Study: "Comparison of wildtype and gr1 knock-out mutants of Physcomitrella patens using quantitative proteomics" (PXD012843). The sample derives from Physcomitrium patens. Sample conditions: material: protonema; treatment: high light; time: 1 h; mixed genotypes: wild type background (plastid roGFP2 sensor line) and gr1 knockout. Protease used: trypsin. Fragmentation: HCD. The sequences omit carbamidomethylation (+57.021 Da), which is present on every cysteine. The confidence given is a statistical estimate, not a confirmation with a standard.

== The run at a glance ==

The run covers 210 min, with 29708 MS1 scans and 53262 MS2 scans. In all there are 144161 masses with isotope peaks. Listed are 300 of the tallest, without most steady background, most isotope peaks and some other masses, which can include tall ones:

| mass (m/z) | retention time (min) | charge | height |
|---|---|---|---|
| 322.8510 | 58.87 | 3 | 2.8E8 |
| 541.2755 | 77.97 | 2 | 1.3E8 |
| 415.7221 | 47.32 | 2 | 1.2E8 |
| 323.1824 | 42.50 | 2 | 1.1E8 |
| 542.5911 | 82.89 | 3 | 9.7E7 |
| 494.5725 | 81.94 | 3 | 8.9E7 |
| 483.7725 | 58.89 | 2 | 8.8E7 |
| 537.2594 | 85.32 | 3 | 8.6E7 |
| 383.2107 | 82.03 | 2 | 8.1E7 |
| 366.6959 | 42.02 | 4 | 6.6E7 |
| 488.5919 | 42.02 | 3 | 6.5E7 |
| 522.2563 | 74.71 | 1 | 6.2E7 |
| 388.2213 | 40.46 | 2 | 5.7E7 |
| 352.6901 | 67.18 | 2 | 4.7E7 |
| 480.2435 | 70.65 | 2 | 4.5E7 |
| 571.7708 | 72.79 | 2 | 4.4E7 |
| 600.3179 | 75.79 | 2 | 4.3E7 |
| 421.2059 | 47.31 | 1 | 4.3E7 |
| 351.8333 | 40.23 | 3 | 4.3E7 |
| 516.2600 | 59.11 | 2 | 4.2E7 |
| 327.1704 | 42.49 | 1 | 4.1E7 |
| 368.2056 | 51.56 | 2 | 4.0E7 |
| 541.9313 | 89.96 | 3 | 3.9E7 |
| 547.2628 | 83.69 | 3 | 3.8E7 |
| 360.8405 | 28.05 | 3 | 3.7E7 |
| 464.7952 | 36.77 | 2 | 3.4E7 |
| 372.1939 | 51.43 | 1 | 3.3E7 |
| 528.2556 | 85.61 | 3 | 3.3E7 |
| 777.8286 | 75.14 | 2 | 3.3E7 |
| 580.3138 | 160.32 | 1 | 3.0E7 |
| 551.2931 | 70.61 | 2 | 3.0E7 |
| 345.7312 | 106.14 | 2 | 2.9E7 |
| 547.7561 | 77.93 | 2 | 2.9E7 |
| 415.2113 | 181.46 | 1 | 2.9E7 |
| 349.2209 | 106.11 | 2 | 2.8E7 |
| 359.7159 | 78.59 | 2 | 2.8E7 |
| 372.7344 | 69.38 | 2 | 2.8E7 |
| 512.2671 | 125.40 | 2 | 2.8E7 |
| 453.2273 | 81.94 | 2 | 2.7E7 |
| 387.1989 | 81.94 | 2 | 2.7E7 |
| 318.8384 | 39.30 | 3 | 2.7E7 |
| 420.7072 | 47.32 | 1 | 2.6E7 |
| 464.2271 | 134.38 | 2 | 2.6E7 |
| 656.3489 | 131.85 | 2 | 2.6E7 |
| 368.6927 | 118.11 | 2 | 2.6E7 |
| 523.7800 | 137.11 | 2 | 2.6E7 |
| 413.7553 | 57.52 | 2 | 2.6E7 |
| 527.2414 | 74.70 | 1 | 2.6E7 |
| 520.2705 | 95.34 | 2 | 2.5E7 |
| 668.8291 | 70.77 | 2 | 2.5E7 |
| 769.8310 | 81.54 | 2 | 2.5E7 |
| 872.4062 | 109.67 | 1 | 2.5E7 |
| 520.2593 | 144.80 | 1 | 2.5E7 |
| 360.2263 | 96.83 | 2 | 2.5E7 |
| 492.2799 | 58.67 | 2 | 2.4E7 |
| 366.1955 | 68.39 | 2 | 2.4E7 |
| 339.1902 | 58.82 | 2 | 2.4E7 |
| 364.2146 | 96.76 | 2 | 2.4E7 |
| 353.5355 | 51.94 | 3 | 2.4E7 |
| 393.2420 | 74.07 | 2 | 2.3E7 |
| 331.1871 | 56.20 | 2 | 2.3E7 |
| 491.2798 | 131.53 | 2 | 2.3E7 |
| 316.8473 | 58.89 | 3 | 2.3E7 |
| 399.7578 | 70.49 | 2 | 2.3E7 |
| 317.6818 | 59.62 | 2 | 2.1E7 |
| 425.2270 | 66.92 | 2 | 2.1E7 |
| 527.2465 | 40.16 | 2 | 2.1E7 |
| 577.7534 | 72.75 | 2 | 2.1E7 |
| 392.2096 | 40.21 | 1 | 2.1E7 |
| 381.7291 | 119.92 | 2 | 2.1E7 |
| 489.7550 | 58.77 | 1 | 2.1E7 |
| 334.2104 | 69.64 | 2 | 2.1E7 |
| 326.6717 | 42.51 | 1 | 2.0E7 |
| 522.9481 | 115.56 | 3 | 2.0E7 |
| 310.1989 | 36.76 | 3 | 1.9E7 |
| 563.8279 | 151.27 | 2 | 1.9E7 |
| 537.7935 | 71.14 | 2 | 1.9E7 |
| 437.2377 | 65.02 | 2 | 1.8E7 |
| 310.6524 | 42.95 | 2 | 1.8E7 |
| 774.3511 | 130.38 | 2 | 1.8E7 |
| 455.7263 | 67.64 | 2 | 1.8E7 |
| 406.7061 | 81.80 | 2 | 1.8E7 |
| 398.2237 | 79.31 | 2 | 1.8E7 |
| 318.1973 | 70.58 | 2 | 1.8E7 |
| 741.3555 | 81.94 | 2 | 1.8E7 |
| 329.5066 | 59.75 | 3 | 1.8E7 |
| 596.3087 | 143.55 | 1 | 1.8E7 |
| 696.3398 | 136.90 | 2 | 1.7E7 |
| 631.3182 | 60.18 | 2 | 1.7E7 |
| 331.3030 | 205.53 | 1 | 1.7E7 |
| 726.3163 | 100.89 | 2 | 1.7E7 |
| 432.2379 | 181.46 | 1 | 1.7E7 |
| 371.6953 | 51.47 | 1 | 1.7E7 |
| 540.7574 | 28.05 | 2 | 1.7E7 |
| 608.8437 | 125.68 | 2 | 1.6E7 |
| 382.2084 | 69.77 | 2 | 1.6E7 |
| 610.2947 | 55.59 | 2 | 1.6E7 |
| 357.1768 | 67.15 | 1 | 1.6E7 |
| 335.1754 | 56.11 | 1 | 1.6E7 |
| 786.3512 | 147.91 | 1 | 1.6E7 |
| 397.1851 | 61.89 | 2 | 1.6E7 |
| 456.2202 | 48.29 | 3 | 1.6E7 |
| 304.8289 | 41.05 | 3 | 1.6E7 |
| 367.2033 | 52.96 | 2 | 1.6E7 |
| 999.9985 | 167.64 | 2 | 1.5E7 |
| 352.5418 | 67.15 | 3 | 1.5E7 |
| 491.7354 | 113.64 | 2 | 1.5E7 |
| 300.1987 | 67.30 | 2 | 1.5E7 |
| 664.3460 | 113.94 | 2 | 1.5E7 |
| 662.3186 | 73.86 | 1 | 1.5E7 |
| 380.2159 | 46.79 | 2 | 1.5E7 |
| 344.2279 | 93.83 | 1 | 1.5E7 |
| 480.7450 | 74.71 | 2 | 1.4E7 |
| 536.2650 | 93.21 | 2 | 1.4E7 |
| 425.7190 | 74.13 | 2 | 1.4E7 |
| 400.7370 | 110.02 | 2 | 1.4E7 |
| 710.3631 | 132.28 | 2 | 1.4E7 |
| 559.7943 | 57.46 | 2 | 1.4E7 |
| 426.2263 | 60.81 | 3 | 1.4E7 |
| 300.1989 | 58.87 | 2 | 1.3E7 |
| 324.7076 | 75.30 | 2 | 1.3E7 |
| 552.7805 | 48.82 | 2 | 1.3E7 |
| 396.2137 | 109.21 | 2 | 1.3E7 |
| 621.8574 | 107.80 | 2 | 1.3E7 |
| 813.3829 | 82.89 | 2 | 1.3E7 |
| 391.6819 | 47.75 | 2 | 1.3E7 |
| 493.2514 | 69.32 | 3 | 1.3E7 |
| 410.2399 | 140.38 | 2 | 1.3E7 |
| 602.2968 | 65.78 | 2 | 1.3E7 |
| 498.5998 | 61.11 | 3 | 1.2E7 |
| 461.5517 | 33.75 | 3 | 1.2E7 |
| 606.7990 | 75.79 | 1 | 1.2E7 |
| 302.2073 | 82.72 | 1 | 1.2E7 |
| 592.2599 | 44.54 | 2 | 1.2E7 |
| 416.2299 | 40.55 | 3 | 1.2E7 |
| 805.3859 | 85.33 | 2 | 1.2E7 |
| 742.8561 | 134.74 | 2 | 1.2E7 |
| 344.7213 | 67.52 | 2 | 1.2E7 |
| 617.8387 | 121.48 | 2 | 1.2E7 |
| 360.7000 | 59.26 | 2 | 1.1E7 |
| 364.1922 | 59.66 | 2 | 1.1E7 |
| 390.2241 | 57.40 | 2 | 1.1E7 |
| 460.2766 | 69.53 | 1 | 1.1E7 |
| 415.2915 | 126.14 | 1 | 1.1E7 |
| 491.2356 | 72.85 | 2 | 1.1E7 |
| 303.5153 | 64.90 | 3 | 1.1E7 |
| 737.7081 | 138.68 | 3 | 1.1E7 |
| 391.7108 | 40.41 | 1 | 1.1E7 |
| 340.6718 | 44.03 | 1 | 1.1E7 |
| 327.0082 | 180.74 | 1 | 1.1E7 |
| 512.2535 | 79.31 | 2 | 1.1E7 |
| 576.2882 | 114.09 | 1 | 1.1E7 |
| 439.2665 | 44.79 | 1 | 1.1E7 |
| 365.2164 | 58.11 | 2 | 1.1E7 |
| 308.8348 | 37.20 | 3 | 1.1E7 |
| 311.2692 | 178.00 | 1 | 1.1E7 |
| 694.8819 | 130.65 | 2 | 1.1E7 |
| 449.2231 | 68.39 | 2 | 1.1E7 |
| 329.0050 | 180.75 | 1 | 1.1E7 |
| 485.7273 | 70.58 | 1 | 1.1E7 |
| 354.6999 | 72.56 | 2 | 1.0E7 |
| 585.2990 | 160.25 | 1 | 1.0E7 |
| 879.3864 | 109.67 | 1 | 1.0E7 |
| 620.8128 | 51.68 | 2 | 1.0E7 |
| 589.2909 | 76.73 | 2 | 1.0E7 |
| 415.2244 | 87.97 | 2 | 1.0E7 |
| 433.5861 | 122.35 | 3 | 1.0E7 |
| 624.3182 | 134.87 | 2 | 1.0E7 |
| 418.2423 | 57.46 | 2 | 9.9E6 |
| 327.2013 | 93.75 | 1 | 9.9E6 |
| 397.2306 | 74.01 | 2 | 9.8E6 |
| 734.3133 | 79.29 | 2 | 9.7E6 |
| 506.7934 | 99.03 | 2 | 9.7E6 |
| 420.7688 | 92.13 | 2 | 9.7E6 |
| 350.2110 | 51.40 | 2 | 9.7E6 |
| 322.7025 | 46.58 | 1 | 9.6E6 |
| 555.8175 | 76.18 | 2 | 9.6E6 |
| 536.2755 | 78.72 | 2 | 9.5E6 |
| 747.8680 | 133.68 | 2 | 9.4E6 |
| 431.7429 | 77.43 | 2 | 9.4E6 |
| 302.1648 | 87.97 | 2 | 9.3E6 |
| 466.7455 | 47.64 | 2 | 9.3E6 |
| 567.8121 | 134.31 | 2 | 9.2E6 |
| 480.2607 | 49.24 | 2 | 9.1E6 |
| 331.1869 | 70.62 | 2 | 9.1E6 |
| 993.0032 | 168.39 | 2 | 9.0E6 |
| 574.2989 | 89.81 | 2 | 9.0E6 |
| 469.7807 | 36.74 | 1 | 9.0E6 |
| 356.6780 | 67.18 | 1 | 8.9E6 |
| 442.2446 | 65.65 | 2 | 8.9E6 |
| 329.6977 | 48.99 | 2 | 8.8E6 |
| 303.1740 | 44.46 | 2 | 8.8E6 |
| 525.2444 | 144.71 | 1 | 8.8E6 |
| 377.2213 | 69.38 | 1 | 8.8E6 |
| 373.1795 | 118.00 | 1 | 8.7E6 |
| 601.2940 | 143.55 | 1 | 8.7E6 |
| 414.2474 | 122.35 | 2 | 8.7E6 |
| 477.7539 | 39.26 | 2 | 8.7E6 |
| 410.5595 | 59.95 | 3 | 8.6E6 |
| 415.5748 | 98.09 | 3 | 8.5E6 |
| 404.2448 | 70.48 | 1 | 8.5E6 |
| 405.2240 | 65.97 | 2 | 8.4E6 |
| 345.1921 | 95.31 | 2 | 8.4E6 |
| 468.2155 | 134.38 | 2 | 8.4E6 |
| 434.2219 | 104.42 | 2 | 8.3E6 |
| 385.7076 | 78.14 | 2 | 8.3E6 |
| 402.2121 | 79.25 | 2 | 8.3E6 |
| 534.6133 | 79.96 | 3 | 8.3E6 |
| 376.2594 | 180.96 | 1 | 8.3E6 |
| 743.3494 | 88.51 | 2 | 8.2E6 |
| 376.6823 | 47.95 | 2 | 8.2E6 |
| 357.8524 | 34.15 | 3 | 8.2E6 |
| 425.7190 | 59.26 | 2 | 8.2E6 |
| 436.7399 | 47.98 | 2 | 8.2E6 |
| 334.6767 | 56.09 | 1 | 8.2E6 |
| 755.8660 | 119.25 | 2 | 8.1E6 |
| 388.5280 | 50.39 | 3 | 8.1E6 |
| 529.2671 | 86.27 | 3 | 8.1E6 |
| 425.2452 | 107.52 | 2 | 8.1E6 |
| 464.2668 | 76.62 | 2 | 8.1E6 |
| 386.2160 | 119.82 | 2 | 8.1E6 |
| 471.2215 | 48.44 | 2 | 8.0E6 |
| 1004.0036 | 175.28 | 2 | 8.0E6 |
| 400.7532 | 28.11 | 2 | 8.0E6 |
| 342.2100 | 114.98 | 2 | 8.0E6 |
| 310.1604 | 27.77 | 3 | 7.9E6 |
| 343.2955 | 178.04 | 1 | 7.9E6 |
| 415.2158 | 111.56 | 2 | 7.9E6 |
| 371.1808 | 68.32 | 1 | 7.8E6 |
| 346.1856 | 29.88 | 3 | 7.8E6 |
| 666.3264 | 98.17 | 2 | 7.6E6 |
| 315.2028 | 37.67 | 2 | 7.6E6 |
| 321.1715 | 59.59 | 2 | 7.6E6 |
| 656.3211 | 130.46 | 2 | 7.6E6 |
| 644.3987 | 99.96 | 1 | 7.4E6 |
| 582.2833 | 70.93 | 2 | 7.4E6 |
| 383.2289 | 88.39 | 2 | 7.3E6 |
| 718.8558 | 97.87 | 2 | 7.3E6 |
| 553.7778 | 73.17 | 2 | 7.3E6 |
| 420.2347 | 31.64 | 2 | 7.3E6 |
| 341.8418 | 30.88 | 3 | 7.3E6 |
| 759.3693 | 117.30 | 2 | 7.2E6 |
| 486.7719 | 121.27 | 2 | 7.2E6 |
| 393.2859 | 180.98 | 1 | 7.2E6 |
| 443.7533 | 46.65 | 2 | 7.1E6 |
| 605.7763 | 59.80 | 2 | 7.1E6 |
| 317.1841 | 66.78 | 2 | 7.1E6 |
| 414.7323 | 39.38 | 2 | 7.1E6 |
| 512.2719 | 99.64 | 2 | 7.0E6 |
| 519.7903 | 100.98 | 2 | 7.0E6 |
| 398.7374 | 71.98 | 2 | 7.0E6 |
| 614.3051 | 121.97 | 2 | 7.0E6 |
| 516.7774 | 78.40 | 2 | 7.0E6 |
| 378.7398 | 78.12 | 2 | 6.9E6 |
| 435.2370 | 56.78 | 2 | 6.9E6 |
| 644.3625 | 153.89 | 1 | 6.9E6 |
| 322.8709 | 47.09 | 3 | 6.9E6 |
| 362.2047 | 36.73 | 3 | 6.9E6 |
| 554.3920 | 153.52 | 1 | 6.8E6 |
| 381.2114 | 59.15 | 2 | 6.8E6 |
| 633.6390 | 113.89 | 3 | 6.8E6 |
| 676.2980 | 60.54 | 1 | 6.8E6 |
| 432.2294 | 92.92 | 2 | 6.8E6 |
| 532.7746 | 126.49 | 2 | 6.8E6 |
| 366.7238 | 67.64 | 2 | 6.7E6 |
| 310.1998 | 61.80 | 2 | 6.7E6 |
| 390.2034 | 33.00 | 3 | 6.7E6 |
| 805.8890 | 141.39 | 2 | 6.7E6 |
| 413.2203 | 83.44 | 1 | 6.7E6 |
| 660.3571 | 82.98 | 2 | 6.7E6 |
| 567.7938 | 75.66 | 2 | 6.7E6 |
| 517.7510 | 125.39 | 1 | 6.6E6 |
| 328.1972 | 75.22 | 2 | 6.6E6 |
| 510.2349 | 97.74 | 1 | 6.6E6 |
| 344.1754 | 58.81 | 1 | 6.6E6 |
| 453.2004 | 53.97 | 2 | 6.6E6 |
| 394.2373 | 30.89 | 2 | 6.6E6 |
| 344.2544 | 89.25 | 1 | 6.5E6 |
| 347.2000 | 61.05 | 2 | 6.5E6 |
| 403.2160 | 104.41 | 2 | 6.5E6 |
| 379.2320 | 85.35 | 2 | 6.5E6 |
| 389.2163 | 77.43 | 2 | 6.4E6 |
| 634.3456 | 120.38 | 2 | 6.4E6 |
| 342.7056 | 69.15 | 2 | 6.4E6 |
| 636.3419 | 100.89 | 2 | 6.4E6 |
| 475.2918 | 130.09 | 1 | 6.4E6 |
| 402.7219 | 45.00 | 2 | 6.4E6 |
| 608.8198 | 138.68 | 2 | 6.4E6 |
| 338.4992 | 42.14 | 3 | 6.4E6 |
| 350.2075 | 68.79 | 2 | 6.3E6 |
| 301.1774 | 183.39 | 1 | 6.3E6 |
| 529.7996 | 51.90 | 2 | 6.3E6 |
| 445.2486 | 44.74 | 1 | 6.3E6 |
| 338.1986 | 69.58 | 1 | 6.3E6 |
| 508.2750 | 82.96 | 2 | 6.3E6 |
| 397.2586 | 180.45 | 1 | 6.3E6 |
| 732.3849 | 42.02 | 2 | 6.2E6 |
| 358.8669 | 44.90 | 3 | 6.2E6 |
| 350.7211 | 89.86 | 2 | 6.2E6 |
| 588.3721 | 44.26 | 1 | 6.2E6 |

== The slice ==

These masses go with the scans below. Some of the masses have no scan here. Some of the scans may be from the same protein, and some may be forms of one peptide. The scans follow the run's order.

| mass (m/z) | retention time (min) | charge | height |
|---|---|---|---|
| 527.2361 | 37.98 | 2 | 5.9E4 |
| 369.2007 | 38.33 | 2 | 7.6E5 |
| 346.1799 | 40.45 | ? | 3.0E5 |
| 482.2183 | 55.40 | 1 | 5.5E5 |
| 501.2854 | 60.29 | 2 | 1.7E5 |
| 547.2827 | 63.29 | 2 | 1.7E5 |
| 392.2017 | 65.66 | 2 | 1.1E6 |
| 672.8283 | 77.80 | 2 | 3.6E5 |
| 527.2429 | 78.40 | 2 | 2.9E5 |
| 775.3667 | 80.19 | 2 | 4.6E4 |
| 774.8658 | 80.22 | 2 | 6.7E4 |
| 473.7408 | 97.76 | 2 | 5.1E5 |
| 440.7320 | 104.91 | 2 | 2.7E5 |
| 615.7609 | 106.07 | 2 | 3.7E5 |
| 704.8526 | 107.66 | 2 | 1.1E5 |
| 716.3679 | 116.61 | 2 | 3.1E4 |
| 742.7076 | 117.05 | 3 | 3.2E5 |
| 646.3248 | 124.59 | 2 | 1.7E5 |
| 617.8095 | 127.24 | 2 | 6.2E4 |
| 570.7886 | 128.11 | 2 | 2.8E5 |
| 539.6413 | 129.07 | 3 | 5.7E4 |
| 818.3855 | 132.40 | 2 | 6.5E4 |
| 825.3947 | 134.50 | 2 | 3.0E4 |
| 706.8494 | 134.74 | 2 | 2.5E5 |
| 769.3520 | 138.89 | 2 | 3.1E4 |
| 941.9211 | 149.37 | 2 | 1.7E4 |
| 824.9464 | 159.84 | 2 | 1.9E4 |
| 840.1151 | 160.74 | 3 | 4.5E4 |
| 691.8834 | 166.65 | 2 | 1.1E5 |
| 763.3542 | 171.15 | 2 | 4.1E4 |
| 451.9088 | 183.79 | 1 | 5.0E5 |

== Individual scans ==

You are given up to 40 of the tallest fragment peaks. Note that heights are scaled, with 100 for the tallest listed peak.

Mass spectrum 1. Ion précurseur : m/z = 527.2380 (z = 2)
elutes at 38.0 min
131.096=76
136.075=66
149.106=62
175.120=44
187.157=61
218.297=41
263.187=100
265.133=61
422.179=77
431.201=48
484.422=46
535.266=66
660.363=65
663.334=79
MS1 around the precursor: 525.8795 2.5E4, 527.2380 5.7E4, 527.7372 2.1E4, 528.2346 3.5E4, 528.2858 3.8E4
Fragment annotation: 175.120 y1, 422.179 y3, 535.266 y4, 663.334 y6, 431.201 y8-H2O 2+
Match: SSTDGALSCR, favoured

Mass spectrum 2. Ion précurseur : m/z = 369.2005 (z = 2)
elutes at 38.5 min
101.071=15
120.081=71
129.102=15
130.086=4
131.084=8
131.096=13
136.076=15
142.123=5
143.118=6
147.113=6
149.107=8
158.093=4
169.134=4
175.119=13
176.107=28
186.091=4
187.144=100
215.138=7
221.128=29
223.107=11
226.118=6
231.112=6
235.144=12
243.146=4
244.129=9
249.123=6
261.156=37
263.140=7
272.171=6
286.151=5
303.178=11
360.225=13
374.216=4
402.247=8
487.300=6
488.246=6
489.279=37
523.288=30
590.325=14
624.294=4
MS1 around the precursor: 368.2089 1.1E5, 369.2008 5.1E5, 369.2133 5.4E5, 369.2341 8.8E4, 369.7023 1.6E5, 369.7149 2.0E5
Fragment annotation: 175.119 y1, 303.178 y3, 402.247 y4, 489.279 y5, 590.325 y6, 249.123 b2, 158.093 y1-NH3, 286.151 y3-NH3, 231.112 b2-H2O, 221.128 a2, 226.118 internal SVG-H2O, 244.129 internal SVG, 120.081 F immonium
Match: FTSVGAR, secure

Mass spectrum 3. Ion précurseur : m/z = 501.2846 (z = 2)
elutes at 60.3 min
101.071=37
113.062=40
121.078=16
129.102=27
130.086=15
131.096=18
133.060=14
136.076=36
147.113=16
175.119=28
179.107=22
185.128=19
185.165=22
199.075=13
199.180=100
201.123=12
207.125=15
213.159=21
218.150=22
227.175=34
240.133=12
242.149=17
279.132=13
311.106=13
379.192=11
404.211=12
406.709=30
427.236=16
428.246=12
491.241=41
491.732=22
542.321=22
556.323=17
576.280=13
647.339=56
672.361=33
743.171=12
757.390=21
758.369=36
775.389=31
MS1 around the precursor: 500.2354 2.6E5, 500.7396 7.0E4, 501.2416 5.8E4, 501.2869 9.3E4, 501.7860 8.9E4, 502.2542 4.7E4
Fragment annotation: 147.113 y1, 218.150 y2, 404.211 y4, 491.241 y5, 647.339 y7, 775.389 y8, 227.175 b2, 129.102 y1-H2O, 130.086 y1-NH3, 201.123 y2-NH3, 757.390 y8-H2O, 758.369 y8-NH3, 379.192 y8-H2O 2+, 199.180 a2, 242.149 internal LQ, 101.071 Q immonium
Match: LLQGVSGEAK, secure

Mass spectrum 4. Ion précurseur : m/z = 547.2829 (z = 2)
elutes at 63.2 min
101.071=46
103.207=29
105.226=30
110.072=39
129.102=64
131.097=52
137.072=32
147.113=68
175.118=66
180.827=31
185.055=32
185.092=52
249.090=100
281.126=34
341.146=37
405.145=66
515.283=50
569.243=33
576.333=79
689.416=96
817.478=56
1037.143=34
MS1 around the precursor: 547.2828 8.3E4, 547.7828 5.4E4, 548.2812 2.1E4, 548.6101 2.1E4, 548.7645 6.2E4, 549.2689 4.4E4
Fragment annotation: 147.113 y1, 576.333 y5, 689.416 y6, 817.478 y7, 405.145 b3, 129.102 y1-H2O, 341.146 b3-CH4SO, 249.090 a2, 515.283 prec-CH4SO 2+, 101.071 Q immonium
Match: M[+15.9949]EQLSTQLK, secure

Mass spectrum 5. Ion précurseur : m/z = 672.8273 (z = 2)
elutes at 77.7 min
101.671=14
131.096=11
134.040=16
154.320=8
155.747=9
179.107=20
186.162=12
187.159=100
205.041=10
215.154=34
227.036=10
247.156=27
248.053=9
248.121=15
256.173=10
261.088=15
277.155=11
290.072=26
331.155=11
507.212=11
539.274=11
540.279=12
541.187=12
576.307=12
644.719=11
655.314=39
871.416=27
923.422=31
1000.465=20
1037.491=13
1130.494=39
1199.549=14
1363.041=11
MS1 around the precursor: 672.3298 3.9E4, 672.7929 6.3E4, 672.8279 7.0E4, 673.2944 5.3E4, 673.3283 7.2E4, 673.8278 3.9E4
Fragment annotation: -
Match: none found

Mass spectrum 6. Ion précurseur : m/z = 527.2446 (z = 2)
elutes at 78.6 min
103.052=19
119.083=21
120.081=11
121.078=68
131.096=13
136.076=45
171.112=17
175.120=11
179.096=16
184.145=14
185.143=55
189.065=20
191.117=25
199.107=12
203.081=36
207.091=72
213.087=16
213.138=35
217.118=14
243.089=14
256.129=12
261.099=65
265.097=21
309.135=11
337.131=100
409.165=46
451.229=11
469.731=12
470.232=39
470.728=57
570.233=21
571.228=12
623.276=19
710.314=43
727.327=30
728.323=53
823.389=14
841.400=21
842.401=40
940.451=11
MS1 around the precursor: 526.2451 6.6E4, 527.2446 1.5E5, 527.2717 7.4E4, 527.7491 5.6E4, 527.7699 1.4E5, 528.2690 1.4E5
Fragment annotation: 175.120 y1, 451.229 y3, 623.276 y5, 710.314 y6, 823.389 y7, 213.087 b2-H2O, 470.232 b5-H2O, 120.081 F immonium
Match: ETISGDEFR, uncertain; ETLSGDEFR, uncertain

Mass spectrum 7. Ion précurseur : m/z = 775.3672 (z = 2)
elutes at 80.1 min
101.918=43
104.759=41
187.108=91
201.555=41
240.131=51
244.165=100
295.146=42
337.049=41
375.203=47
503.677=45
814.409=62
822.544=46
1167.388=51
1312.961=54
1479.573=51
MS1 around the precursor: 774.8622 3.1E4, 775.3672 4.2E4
Fragment annotation: 244.165 y2, 375.203 y3, 814.409 y7, 187.108 b2, 240.131 b3-H2O
Match: VSADSSTSPNEVMPK with an M+1 precursor, probable

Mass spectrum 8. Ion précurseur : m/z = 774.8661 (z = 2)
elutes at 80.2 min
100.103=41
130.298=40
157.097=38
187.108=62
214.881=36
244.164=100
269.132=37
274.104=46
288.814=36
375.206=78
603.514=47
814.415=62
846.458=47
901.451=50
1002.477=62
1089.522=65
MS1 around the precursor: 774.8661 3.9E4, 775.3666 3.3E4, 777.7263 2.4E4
Fragment annotation: 244.164 y2, 375.206 y3, 814.415 y7, 901.451 y8, 1002.477 y9, 1089.522 y10, 187.108 b2, 274.104 internal SAD
Match: VSADSSTSPNEVMPK, secure

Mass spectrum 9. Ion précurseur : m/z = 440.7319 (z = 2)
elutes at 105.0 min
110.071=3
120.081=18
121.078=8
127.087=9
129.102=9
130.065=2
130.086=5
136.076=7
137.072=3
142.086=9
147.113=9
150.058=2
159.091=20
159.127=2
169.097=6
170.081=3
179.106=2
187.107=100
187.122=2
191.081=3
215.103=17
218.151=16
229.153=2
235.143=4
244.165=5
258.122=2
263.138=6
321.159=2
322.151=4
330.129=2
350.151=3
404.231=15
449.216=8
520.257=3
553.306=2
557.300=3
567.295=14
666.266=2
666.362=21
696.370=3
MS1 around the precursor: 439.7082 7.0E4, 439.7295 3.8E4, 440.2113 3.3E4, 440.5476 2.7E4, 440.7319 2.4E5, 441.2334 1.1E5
Fragment annotation: 147.113 y1, 218.151 y2, 404.231 y3, 567.295 y4, 666.362 y5, 215.103 b2, 129.102 y1-H2O, 130.086 y1-NH3, 187.107 a2, 235.143 internal VY-CO, 258.122 internal WA, 263.138 internal VY, 350.151 internal YW, 520.257 internal VYWA, 136.076 Y immonium, 159.091 W immonium
Match: DVVYWAK, secure

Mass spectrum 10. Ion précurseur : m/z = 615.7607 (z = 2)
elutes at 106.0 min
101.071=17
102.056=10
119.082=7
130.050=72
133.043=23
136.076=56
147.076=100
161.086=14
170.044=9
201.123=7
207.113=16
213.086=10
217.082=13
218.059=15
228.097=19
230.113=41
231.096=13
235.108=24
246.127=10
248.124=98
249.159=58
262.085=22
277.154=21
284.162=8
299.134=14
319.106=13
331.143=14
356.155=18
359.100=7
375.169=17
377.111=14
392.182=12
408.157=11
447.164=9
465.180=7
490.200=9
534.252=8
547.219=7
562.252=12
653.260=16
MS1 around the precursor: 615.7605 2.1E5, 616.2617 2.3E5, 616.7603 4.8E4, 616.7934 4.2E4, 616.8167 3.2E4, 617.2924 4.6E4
Fragment annotation: 147.076 y1, 248.124 y2, 408.157 y3, 465.180 y4, 277.154 b2, 392.182 b3, 653.260 b5, 130.050 y1-NH3, 230.113 y2-H2O, 231.096 y2-NH3, 447.164 y4-H2O, 249.159 a2, 217.082 internal DT, 218.059 internal GC, 262.085 internal TC, 319.106 internal GCT, 331.143 internal CIG, 359.100 internal DTC-H2O, 375.169 internal TCI, 377.111 internal DTC, 490.200 internal DTCI, 101.071 Q immonium, 133.043 C(cam) immonium, 136.076 Y immonium
Match: IYDTCIGCTQ, secure

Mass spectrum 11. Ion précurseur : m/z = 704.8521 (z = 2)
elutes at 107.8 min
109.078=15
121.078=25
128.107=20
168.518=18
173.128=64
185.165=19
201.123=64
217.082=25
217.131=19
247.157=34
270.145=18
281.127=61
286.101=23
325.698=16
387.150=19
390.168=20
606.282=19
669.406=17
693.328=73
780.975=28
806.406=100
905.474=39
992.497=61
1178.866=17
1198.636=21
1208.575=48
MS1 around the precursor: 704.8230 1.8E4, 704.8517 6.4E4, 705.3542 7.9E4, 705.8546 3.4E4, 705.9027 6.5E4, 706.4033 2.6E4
Fragment annotation: 606.282 y5, 693.328 y6, 806.406 y7, 905.474 y8, 992.497 y9, 1208.575 y11, 201.123 b2, 270.145 b3-H2O, 173.128 a2, 217.082 internal SE
Match: VTSESVISSGWEK, secure

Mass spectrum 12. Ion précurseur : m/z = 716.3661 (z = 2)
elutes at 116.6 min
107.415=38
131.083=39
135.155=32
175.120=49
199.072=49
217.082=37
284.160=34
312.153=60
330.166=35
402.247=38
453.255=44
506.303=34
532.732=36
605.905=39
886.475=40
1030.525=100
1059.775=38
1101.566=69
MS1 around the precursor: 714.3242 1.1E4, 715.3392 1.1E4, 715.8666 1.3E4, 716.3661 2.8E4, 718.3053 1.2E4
Fragment annotation: 175.120 y1, 402.247 y4, 886.475 y9, 1030.525 y11, 1101.566 y12, 217.082 b2, 330.166 b3, 199.072 b2-H2O, 312.153 b3-H2O
Match: DTIAGSANDAIGAVR with an M+1 precursor, probable

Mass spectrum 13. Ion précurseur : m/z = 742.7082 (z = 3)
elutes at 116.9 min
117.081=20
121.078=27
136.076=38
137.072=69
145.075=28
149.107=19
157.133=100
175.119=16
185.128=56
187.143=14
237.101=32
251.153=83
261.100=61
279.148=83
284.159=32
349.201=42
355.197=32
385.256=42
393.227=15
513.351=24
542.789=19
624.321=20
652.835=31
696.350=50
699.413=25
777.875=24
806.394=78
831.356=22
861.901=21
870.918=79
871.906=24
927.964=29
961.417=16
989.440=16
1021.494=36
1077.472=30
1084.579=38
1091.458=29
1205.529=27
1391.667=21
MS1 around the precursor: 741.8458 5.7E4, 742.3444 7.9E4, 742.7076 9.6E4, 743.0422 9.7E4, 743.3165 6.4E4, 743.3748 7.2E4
Fragment annotation: 175.119 y1, 385.256 y3, 513.351 y4, 699.413 y6, 1084.579 y10, 542.789 y10 2+, 624.321 y11 2+, 652.835 y12 2+, 696.350 y13 2+, 777.875 y14 2+, 806.394 y15 2+, 870.918 y16 2+, 1021.494 y19 2+, 185.128 b2, 861.901 y16-H2O 2+, 355.197 b4-H2O, 157.133 a2, 136.076 Y immonium
Match: ALSTLEGYSGYGAEQGEKPLR, secure

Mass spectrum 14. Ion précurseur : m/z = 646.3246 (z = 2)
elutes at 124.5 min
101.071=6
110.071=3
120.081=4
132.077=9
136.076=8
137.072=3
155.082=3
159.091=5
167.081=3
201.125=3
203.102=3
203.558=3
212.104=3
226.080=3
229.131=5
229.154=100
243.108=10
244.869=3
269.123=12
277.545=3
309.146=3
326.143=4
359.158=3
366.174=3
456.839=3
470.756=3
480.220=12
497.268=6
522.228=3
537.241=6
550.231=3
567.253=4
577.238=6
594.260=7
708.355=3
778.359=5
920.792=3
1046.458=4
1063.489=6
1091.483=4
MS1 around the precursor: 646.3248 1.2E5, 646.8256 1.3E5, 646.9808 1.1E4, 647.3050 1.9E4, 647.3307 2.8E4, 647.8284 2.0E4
Fragment annotation: 229.154 y2, 497.268 y5, 243.108 b2, 1063.489 b13, 226.080 b2-NH3, 567.253 b7-NH3, 1046.458 b13-NH3, 155.082 internal GP, 212.104 internal NP, 269.123 internal PGN, 326.143 internal GPGN, 366.174 internal PGNP, 480.220 internal PGGPGN, 101.071 Q immonium
Match: NQGGLGGPGGPGNPL, probable

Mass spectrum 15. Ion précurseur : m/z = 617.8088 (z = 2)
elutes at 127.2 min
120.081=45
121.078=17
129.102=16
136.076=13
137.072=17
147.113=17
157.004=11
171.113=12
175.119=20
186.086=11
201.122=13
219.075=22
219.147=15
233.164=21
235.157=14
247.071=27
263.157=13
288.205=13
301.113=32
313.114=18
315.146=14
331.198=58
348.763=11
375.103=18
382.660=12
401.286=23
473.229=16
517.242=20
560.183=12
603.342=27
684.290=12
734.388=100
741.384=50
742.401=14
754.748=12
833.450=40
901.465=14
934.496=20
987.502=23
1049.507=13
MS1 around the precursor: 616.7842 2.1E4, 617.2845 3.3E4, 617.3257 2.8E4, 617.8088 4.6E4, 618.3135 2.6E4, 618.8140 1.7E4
Fragment annotation: 175.119 y1, 288.205 y2, 401.286 y3, 603.342 y5, 734.388 y6, 833.450 y7, 934.496 y8, 186.086 b3, 301.113 b4
Match: AGGDTVMSDIIR, secure

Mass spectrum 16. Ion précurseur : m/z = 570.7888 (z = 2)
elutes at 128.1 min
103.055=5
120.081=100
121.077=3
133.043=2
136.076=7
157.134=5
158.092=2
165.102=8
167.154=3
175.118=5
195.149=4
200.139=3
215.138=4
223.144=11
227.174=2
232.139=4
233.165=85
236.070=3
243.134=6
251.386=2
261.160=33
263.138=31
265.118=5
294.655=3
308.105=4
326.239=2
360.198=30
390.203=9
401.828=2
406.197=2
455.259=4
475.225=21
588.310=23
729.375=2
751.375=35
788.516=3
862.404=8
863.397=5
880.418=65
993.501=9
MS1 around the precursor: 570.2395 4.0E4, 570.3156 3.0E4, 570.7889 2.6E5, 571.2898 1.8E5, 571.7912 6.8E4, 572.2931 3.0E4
Fragment annotation: 175.118 y1, 232.139 y2, 360.198 y3, 475.225 y4, 588.310 y5, 294.655 y5 2+, 751.375 y6, 880.418 y7, 993.501 y8, 261.160 b2, 390.203 b3, 158.092 y1-NH3, 862.404 y7-H2O, 863.397 y7-NH3, 233.165 a2, 215.138 internal LE-CO, 243.134 internal LE, 406.197 internal LEY, 120.081 F immonium, 136.076 Y immonium
Match: FLEYLDQGR, secure

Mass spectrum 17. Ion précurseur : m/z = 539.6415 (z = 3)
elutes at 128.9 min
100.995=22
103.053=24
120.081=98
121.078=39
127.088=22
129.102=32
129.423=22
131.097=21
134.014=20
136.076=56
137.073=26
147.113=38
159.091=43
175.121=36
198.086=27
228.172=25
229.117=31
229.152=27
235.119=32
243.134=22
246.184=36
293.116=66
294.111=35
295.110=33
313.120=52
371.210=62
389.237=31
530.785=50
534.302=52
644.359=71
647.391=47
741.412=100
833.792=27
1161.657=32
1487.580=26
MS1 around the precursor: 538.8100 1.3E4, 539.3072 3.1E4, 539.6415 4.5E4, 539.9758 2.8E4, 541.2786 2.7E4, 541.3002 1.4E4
Fragment annotation: 147.113 y1, 389.237 y3, 644.359 y6, 741.412 y7, 371.210 y7 2+, 235.119 b2, 534.302 b5, 647.391 b6, 129.102 y1-H2O
Match: HPSVILIDPPASIEK with an M+1 precursor, secure

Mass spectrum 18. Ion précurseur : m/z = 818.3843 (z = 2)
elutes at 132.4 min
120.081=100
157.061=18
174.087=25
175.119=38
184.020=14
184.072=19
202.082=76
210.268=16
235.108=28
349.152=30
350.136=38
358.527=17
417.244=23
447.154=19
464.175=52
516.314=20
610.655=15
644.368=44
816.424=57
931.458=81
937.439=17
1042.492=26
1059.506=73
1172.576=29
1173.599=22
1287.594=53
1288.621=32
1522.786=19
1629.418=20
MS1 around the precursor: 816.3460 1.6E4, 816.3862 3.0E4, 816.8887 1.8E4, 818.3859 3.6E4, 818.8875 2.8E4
Fragment annotation: 175.119 y1, 417.244 y3, 516.314 y4, 644.368 y5, 816.424 y7, 931.458 y8, 1059.506 y9, 1172.576 y10, 1287.594 y11, 202.082 b2, 349.152 b3, 464.175 b4, 1042.492 y9-NH3, 184.072 b2-H2O, 447.154 b4-NH3, 174.087 a2, 235.108 internal SF, 350.136 internal SFD, 120.081 F immonium
Match: NSFDLQDGDQVLER, secure

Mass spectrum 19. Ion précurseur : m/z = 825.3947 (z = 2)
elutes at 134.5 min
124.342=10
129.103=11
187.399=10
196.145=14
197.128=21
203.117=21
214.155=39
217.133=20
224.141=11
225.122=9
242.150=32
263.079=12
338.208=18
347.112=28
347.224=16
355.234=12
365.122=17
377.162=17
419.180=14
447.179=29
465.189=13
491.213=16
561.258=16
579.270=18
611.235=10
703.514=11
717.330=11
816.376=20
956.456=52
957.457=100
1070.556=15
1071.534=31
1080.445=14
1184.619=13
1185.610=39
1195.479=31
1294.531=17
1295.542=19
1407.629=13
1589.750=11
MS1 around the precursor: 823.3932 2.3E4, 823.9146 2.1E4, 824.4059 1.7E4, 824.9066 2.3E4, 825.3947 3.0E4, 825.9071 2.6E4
Fragment annotation: 377.162 y3, 491.213 y4, 1080.445 y9, 1195.479 y10, 1294.531 y11, 1407.629 y12, 242.150 b2, 355.234 b3, 129.103 y1-H2O, 717.330 y6-H2O, 224.141 b2-H2O, 225.122 b2-NH3, 338.208 b3-NH3, 214.155 a2, 816.376 prec-NH3 2+, 1295.542 y11 13C
Match: QLIVDSEEMLNDDK with an M+1 precursor, probable

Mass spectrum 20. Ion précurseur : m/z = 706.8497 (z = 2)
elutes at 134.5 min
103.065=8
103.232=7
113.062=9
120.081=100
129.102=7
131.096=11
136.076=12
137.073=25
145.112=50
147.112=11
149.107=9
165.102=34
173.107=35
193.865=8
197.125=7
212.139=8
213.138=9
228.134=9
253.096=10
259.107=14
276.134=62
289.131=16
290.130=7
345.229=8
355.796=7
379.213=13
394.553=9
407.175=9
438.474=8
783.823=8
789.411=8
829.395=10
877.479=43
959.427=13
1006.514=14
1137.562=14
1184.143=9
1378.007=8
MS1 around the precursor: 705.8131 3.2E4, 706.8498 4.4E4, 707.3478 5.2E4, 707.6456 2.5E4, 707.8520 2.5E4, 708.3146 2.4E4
Fragment annotation: 147.112 y1, 877.479 y8, 1006.514 y9, 1137.562 y10, 276.134 b2, 407.175 b3, 129.102 y1-H2O, 259.107 b2-NH3, 120.081 F immonium
Match: FQMEPNTGITFK, probable

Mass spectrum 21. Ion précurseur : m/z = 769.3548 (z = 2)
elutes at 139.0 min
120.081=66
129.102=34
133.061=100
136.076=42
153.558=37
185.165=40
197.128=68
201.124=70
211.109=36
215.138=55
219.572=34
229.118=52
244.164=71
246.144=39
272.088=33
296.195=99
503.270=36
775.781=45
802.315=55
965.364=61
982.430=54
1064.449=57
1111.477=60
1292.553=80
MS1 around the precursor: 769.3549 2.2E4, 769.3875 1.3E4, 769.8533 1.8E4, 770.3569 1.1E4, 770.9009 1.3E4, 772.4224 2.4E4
Fragment annotation: 133.061 y1, 246.144 y2, 802.315 b8, 965.364 b9, 1064.449 b10, 1292.553 b12, 229.118 y2-NH3, 136.076 Y immonium
Match: DSGAGNHYYVIDIN, probable

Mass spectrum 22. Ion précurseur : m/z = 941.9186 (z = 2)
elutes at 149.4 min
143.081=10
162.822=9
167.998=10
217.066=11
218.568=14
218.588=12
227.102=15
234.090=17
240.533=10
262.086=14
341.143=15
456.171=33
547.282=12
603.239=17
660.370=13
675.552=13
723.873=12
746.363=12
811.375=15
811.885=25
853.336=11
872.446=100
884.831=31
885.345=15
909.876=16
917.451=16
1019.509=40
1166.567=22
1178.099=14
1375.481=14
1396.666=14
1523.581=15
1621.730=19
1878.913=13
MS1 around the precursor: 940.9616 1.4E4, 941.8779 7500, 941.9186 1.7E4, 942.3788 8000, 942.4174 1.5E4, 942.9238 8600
Fragment annotation: 547.282 y5, 660.370 y6, 872.446 y8, 1019.509 y9, 1166.567 y10, 1621.730 y14, 811.375 y14 2+, 262.086 b2, 234.090 a2, 227.102 internal PE, 341.143 internal PEN, 456.171 internal PEND, 603.239 internal PENDF
Match: CTPENDFFPDLSSTPR, probable

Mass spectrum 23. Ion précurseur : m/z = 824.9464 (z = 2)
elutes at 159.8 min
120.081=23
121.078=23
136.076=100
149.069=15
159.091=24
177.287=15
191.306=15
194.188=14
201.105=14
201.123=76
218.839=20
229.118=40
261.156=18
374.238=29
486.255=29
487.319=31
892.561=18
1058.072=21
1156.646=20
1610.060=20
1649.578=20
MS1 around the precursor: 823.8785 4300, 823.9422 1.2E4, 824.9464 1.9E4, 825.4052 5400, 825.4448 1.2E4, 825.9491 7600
Fragment annotation: 261.156 y2, 374.238 y3, 487.319 y4, 1156.646 y11, 229.118 b2, 201.123 a2, 136.076 Y immonium
Match: DIYTGDGVEIVIINK, probable

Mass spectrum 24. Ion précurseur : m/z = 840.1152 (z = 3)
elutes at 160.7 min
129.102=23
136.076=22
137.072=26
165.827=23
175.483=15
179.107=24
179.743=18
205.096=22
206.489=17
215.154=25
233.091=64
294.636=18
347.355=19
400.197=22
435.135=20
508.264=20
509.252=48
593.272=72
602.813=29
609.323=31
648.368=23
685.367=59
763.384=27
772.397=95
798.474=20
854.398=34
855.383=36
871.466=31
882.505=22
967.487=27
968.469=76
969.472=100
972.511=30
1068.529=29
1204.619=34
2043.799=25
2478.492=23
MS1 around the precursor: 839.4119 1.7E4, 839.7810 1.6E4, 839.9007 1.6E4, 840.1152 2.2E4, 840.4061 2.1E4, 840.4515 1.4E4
Fragment annotation: 685.367 y6, 772.397 y7, 871.466 y8, 972.511 y9, 1204.619 b11, 602.813 b11 2+, 136.076 Y immonium
Match: KVDLYENGTIAIVETVSPELGNR with an M+1 precursor, uncertain

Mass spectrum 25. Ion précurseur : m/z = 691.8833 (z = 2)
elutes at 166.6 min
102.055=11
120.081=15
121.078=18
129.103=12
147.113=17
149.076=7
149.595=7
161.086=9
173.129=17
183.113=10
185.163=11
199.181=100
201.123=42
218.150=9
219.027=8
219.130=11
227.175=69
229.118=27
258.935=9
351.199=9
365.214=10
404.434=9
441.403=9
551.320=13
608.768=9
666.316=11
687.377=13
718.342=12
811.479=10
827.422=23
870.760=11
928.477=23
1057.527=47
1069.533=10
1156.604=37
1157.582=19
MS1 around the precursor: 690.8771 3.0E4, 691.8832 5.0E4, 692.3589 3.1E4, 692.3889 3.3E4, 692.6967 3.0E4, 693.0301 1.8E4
Fragment annotation: 147.113 y1, 351.199 y3, 551.320 y5, 827.422 y7, 928.477 y8, 1057.527 y9, 1156.604 y10, 227.175 b2, 129.103 y1-H2O, 199.181 a2, 173.129 internal SL-CO, 183.113 internal SL-H2O, 201.123 internal SL, 229.118 internal VE, 102.055 E immonium, 120.081 F immonium
Match: ILVETFESLGFK, secure

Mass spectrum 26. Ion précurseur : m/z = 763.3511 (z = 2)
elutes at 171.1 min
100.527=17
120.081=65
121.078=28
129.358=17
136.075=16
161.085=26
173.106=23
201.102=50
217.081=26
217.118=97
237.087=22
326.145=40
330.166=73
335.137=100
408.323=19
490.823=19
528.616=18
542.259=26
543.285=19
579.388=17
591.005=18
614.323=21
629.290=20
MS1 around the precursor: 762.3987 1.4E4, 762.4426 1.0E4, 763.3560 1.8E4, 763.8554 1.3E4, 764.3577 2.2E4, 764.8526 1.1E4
Fragment annotation: 217.118 y2, 542.259 y5, 629.290 y6, 217.081 b2, 330.166 b3, 326.145 internal PNN, 120.081 F immonium
Match: TDIIFFCSPNNPT, probable

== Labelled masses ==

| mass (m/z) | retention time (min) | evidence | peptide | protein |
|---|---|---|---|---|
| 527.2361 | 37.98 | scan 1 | SSTDGALSCR (uncertain) | Peptidase A1 domain-containing protein (A0A2K1L2I7), if the peptide is right |
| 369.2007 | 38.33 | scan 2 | FTSVGAR | AAA+ ATPase domain-containing protein (A0A2K1IJD0) |
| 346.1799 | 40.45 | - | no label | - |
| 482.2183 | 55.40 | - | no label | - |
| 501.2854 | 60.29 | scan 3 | LLQGVSGEAK | ABC transporter domain-containing protein (A0A7I4ANB0) |
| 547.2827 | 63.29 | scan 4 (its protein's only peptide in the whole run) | M[+15.9949]EQLSTQLK | Endoplasmic reticulum transmembrane protein (A9RAV0) (rests on one peptide) |
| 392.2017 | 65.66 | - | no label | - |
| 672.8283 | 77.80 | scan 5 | no label | - |
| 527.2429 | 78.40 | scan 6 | ETISGDEFR (I or L uncertain) | AAA+ ATPase domain-containing protein (A0A2K1IJD0) |
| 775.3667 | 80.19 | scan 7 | VSADSSTSPNEVMPK with an M+1 precursor | Peptidase A1 domain-containing protein (A0A2K1L2I7) |
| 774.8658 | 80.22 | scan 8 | VSADSSTSPNEVMPK | Peptidase A1 domain-containing protein (A0A2K1L2I7) |
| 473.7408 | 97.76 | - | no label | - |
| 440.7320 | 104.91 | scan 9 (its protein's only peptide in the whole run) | DVVYWAK | Uncharacterized protein (A0A2K1KCI5) (rests on one peptide) |
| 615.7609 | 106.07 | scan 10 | IYDTCIGCTQ | psaC |
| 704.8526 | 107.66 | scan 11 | VTSESVISSGWEK | HMA domain-containing protein (A0A2K1IN20) |
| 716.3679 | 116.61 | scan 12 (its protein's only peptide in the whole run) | DTIAGSANDAIGAVR with an M+1 precursor | Uncharacterized protein (A0A2K1ISU4) (rests on one peptide) |
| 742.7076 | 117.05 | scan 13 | ALSTLEGYSGYGAEQGEKPLR | Aminotransferase class I/classII large domain-containing protein (A0A2K1JMW5) |
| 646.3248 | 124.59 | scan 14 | NQGGLGGPGGPGNPL | AAA+ ATPase domain-containing protein (A0A2K1IJD0) |
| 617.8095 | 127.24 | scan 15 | AGGDTVMSDIIR | HMA domain-containing protein (A0A2K1IN20) |
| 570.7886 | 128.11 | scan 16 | FLEYLDQGR | AAA+ ATPase domain-containing protein (A0A2K1IJD0) |
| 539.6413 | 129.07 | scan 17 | HPSVILIDPPASIEK with an M+1 precursor | Inositol-tetrakisphosphate 1-kinase (A9RIR3) |
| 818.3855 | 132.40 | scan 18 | NSFDLQDGDQVLER | ABC transporter domain-containing protein (A0A7I4ANB0) |
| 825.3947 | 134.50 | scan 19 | QLIVDSEEMLNDDK with an M+1 precursor | Inositol-tetrakisphosphate 1-kinase (A9RIR3) |
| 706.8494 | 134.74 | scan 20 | FQMEPNTGITFK | AAA+ ATPase domain-containing protein (A0A2K1IJD0) |
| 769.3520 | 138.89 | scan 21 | DSGAGNHYYVIDIN | Inositol-tetrakisphosphate 1-kinase (A9RIR3) |
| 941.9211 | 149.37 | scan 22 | CTPENDFFPDLSSTPR | Aminotransferase class I/classII large domain-containing protein (A0A2K1JMW5) |
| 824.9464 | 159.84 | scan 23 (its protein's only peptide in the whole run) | DIYTGDGVEIVIINK | Proteasome subunit beta (A0A2K1J8Z5) (rests on one peptide) |
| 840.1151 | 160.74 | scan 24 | KVDLYENGTIAIVETVSPELGNR with an M+1 precursor (uncertain) | AAA+ ATPase domain-containing protein (A0A2K1IJD0), if the peptide is right |
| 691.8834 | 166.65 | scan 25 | ILVETFESLGFK | Aminotransferase class I/classII large domain-containing protein (A0A2K1JMW5) |
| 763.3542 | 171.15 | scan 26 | TDIIFFCSPNNPT | Aminotransferase class I/classII large domain-containing protein (A0A2K1JMW5) |
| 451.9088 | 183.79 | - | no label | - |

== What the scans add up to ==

- Scans 2, 6, 14, 16 and 20: 5 peptides of AAA+ ATPase domain-containing protein (LOC112275748, A0A2K1IJD0). These scans cover residues 105-113, 200-214, 223-234, 259-265 and 663-671 of its 696 residues. Scan 24 may belong here too.
- Scans 3 and 18: 2 peptides of ABC transporter domain-containing protein (LOC112291547, A0A7I4ANB0). These scans cover residues 168-177 and 692-705 of its 761 residues.
- Scans 11 and 15: 2 peptides of HMA domain-containing protein (LOC112275106, A0A2K1IN20). These scans cover residues 227-239 and 516-527 of its 1007 residues.
- Scans 13, 22, 25 and 26: 4 peptides of Aminotransferase class I/classII large domain-containing protein (LOC112290581, A0A2K1JMW5). These scans cover residues 127-147, 226-254 and 387-398 of its 472 residues.
- Scans 17, 19 and 21: 3 peptides of Inositol-tetrakisphosphate 1-kinase (LOC112289031, A9RIR3). These scans cover residues 76-90, 118-131 and 269-282 of its 334 residues.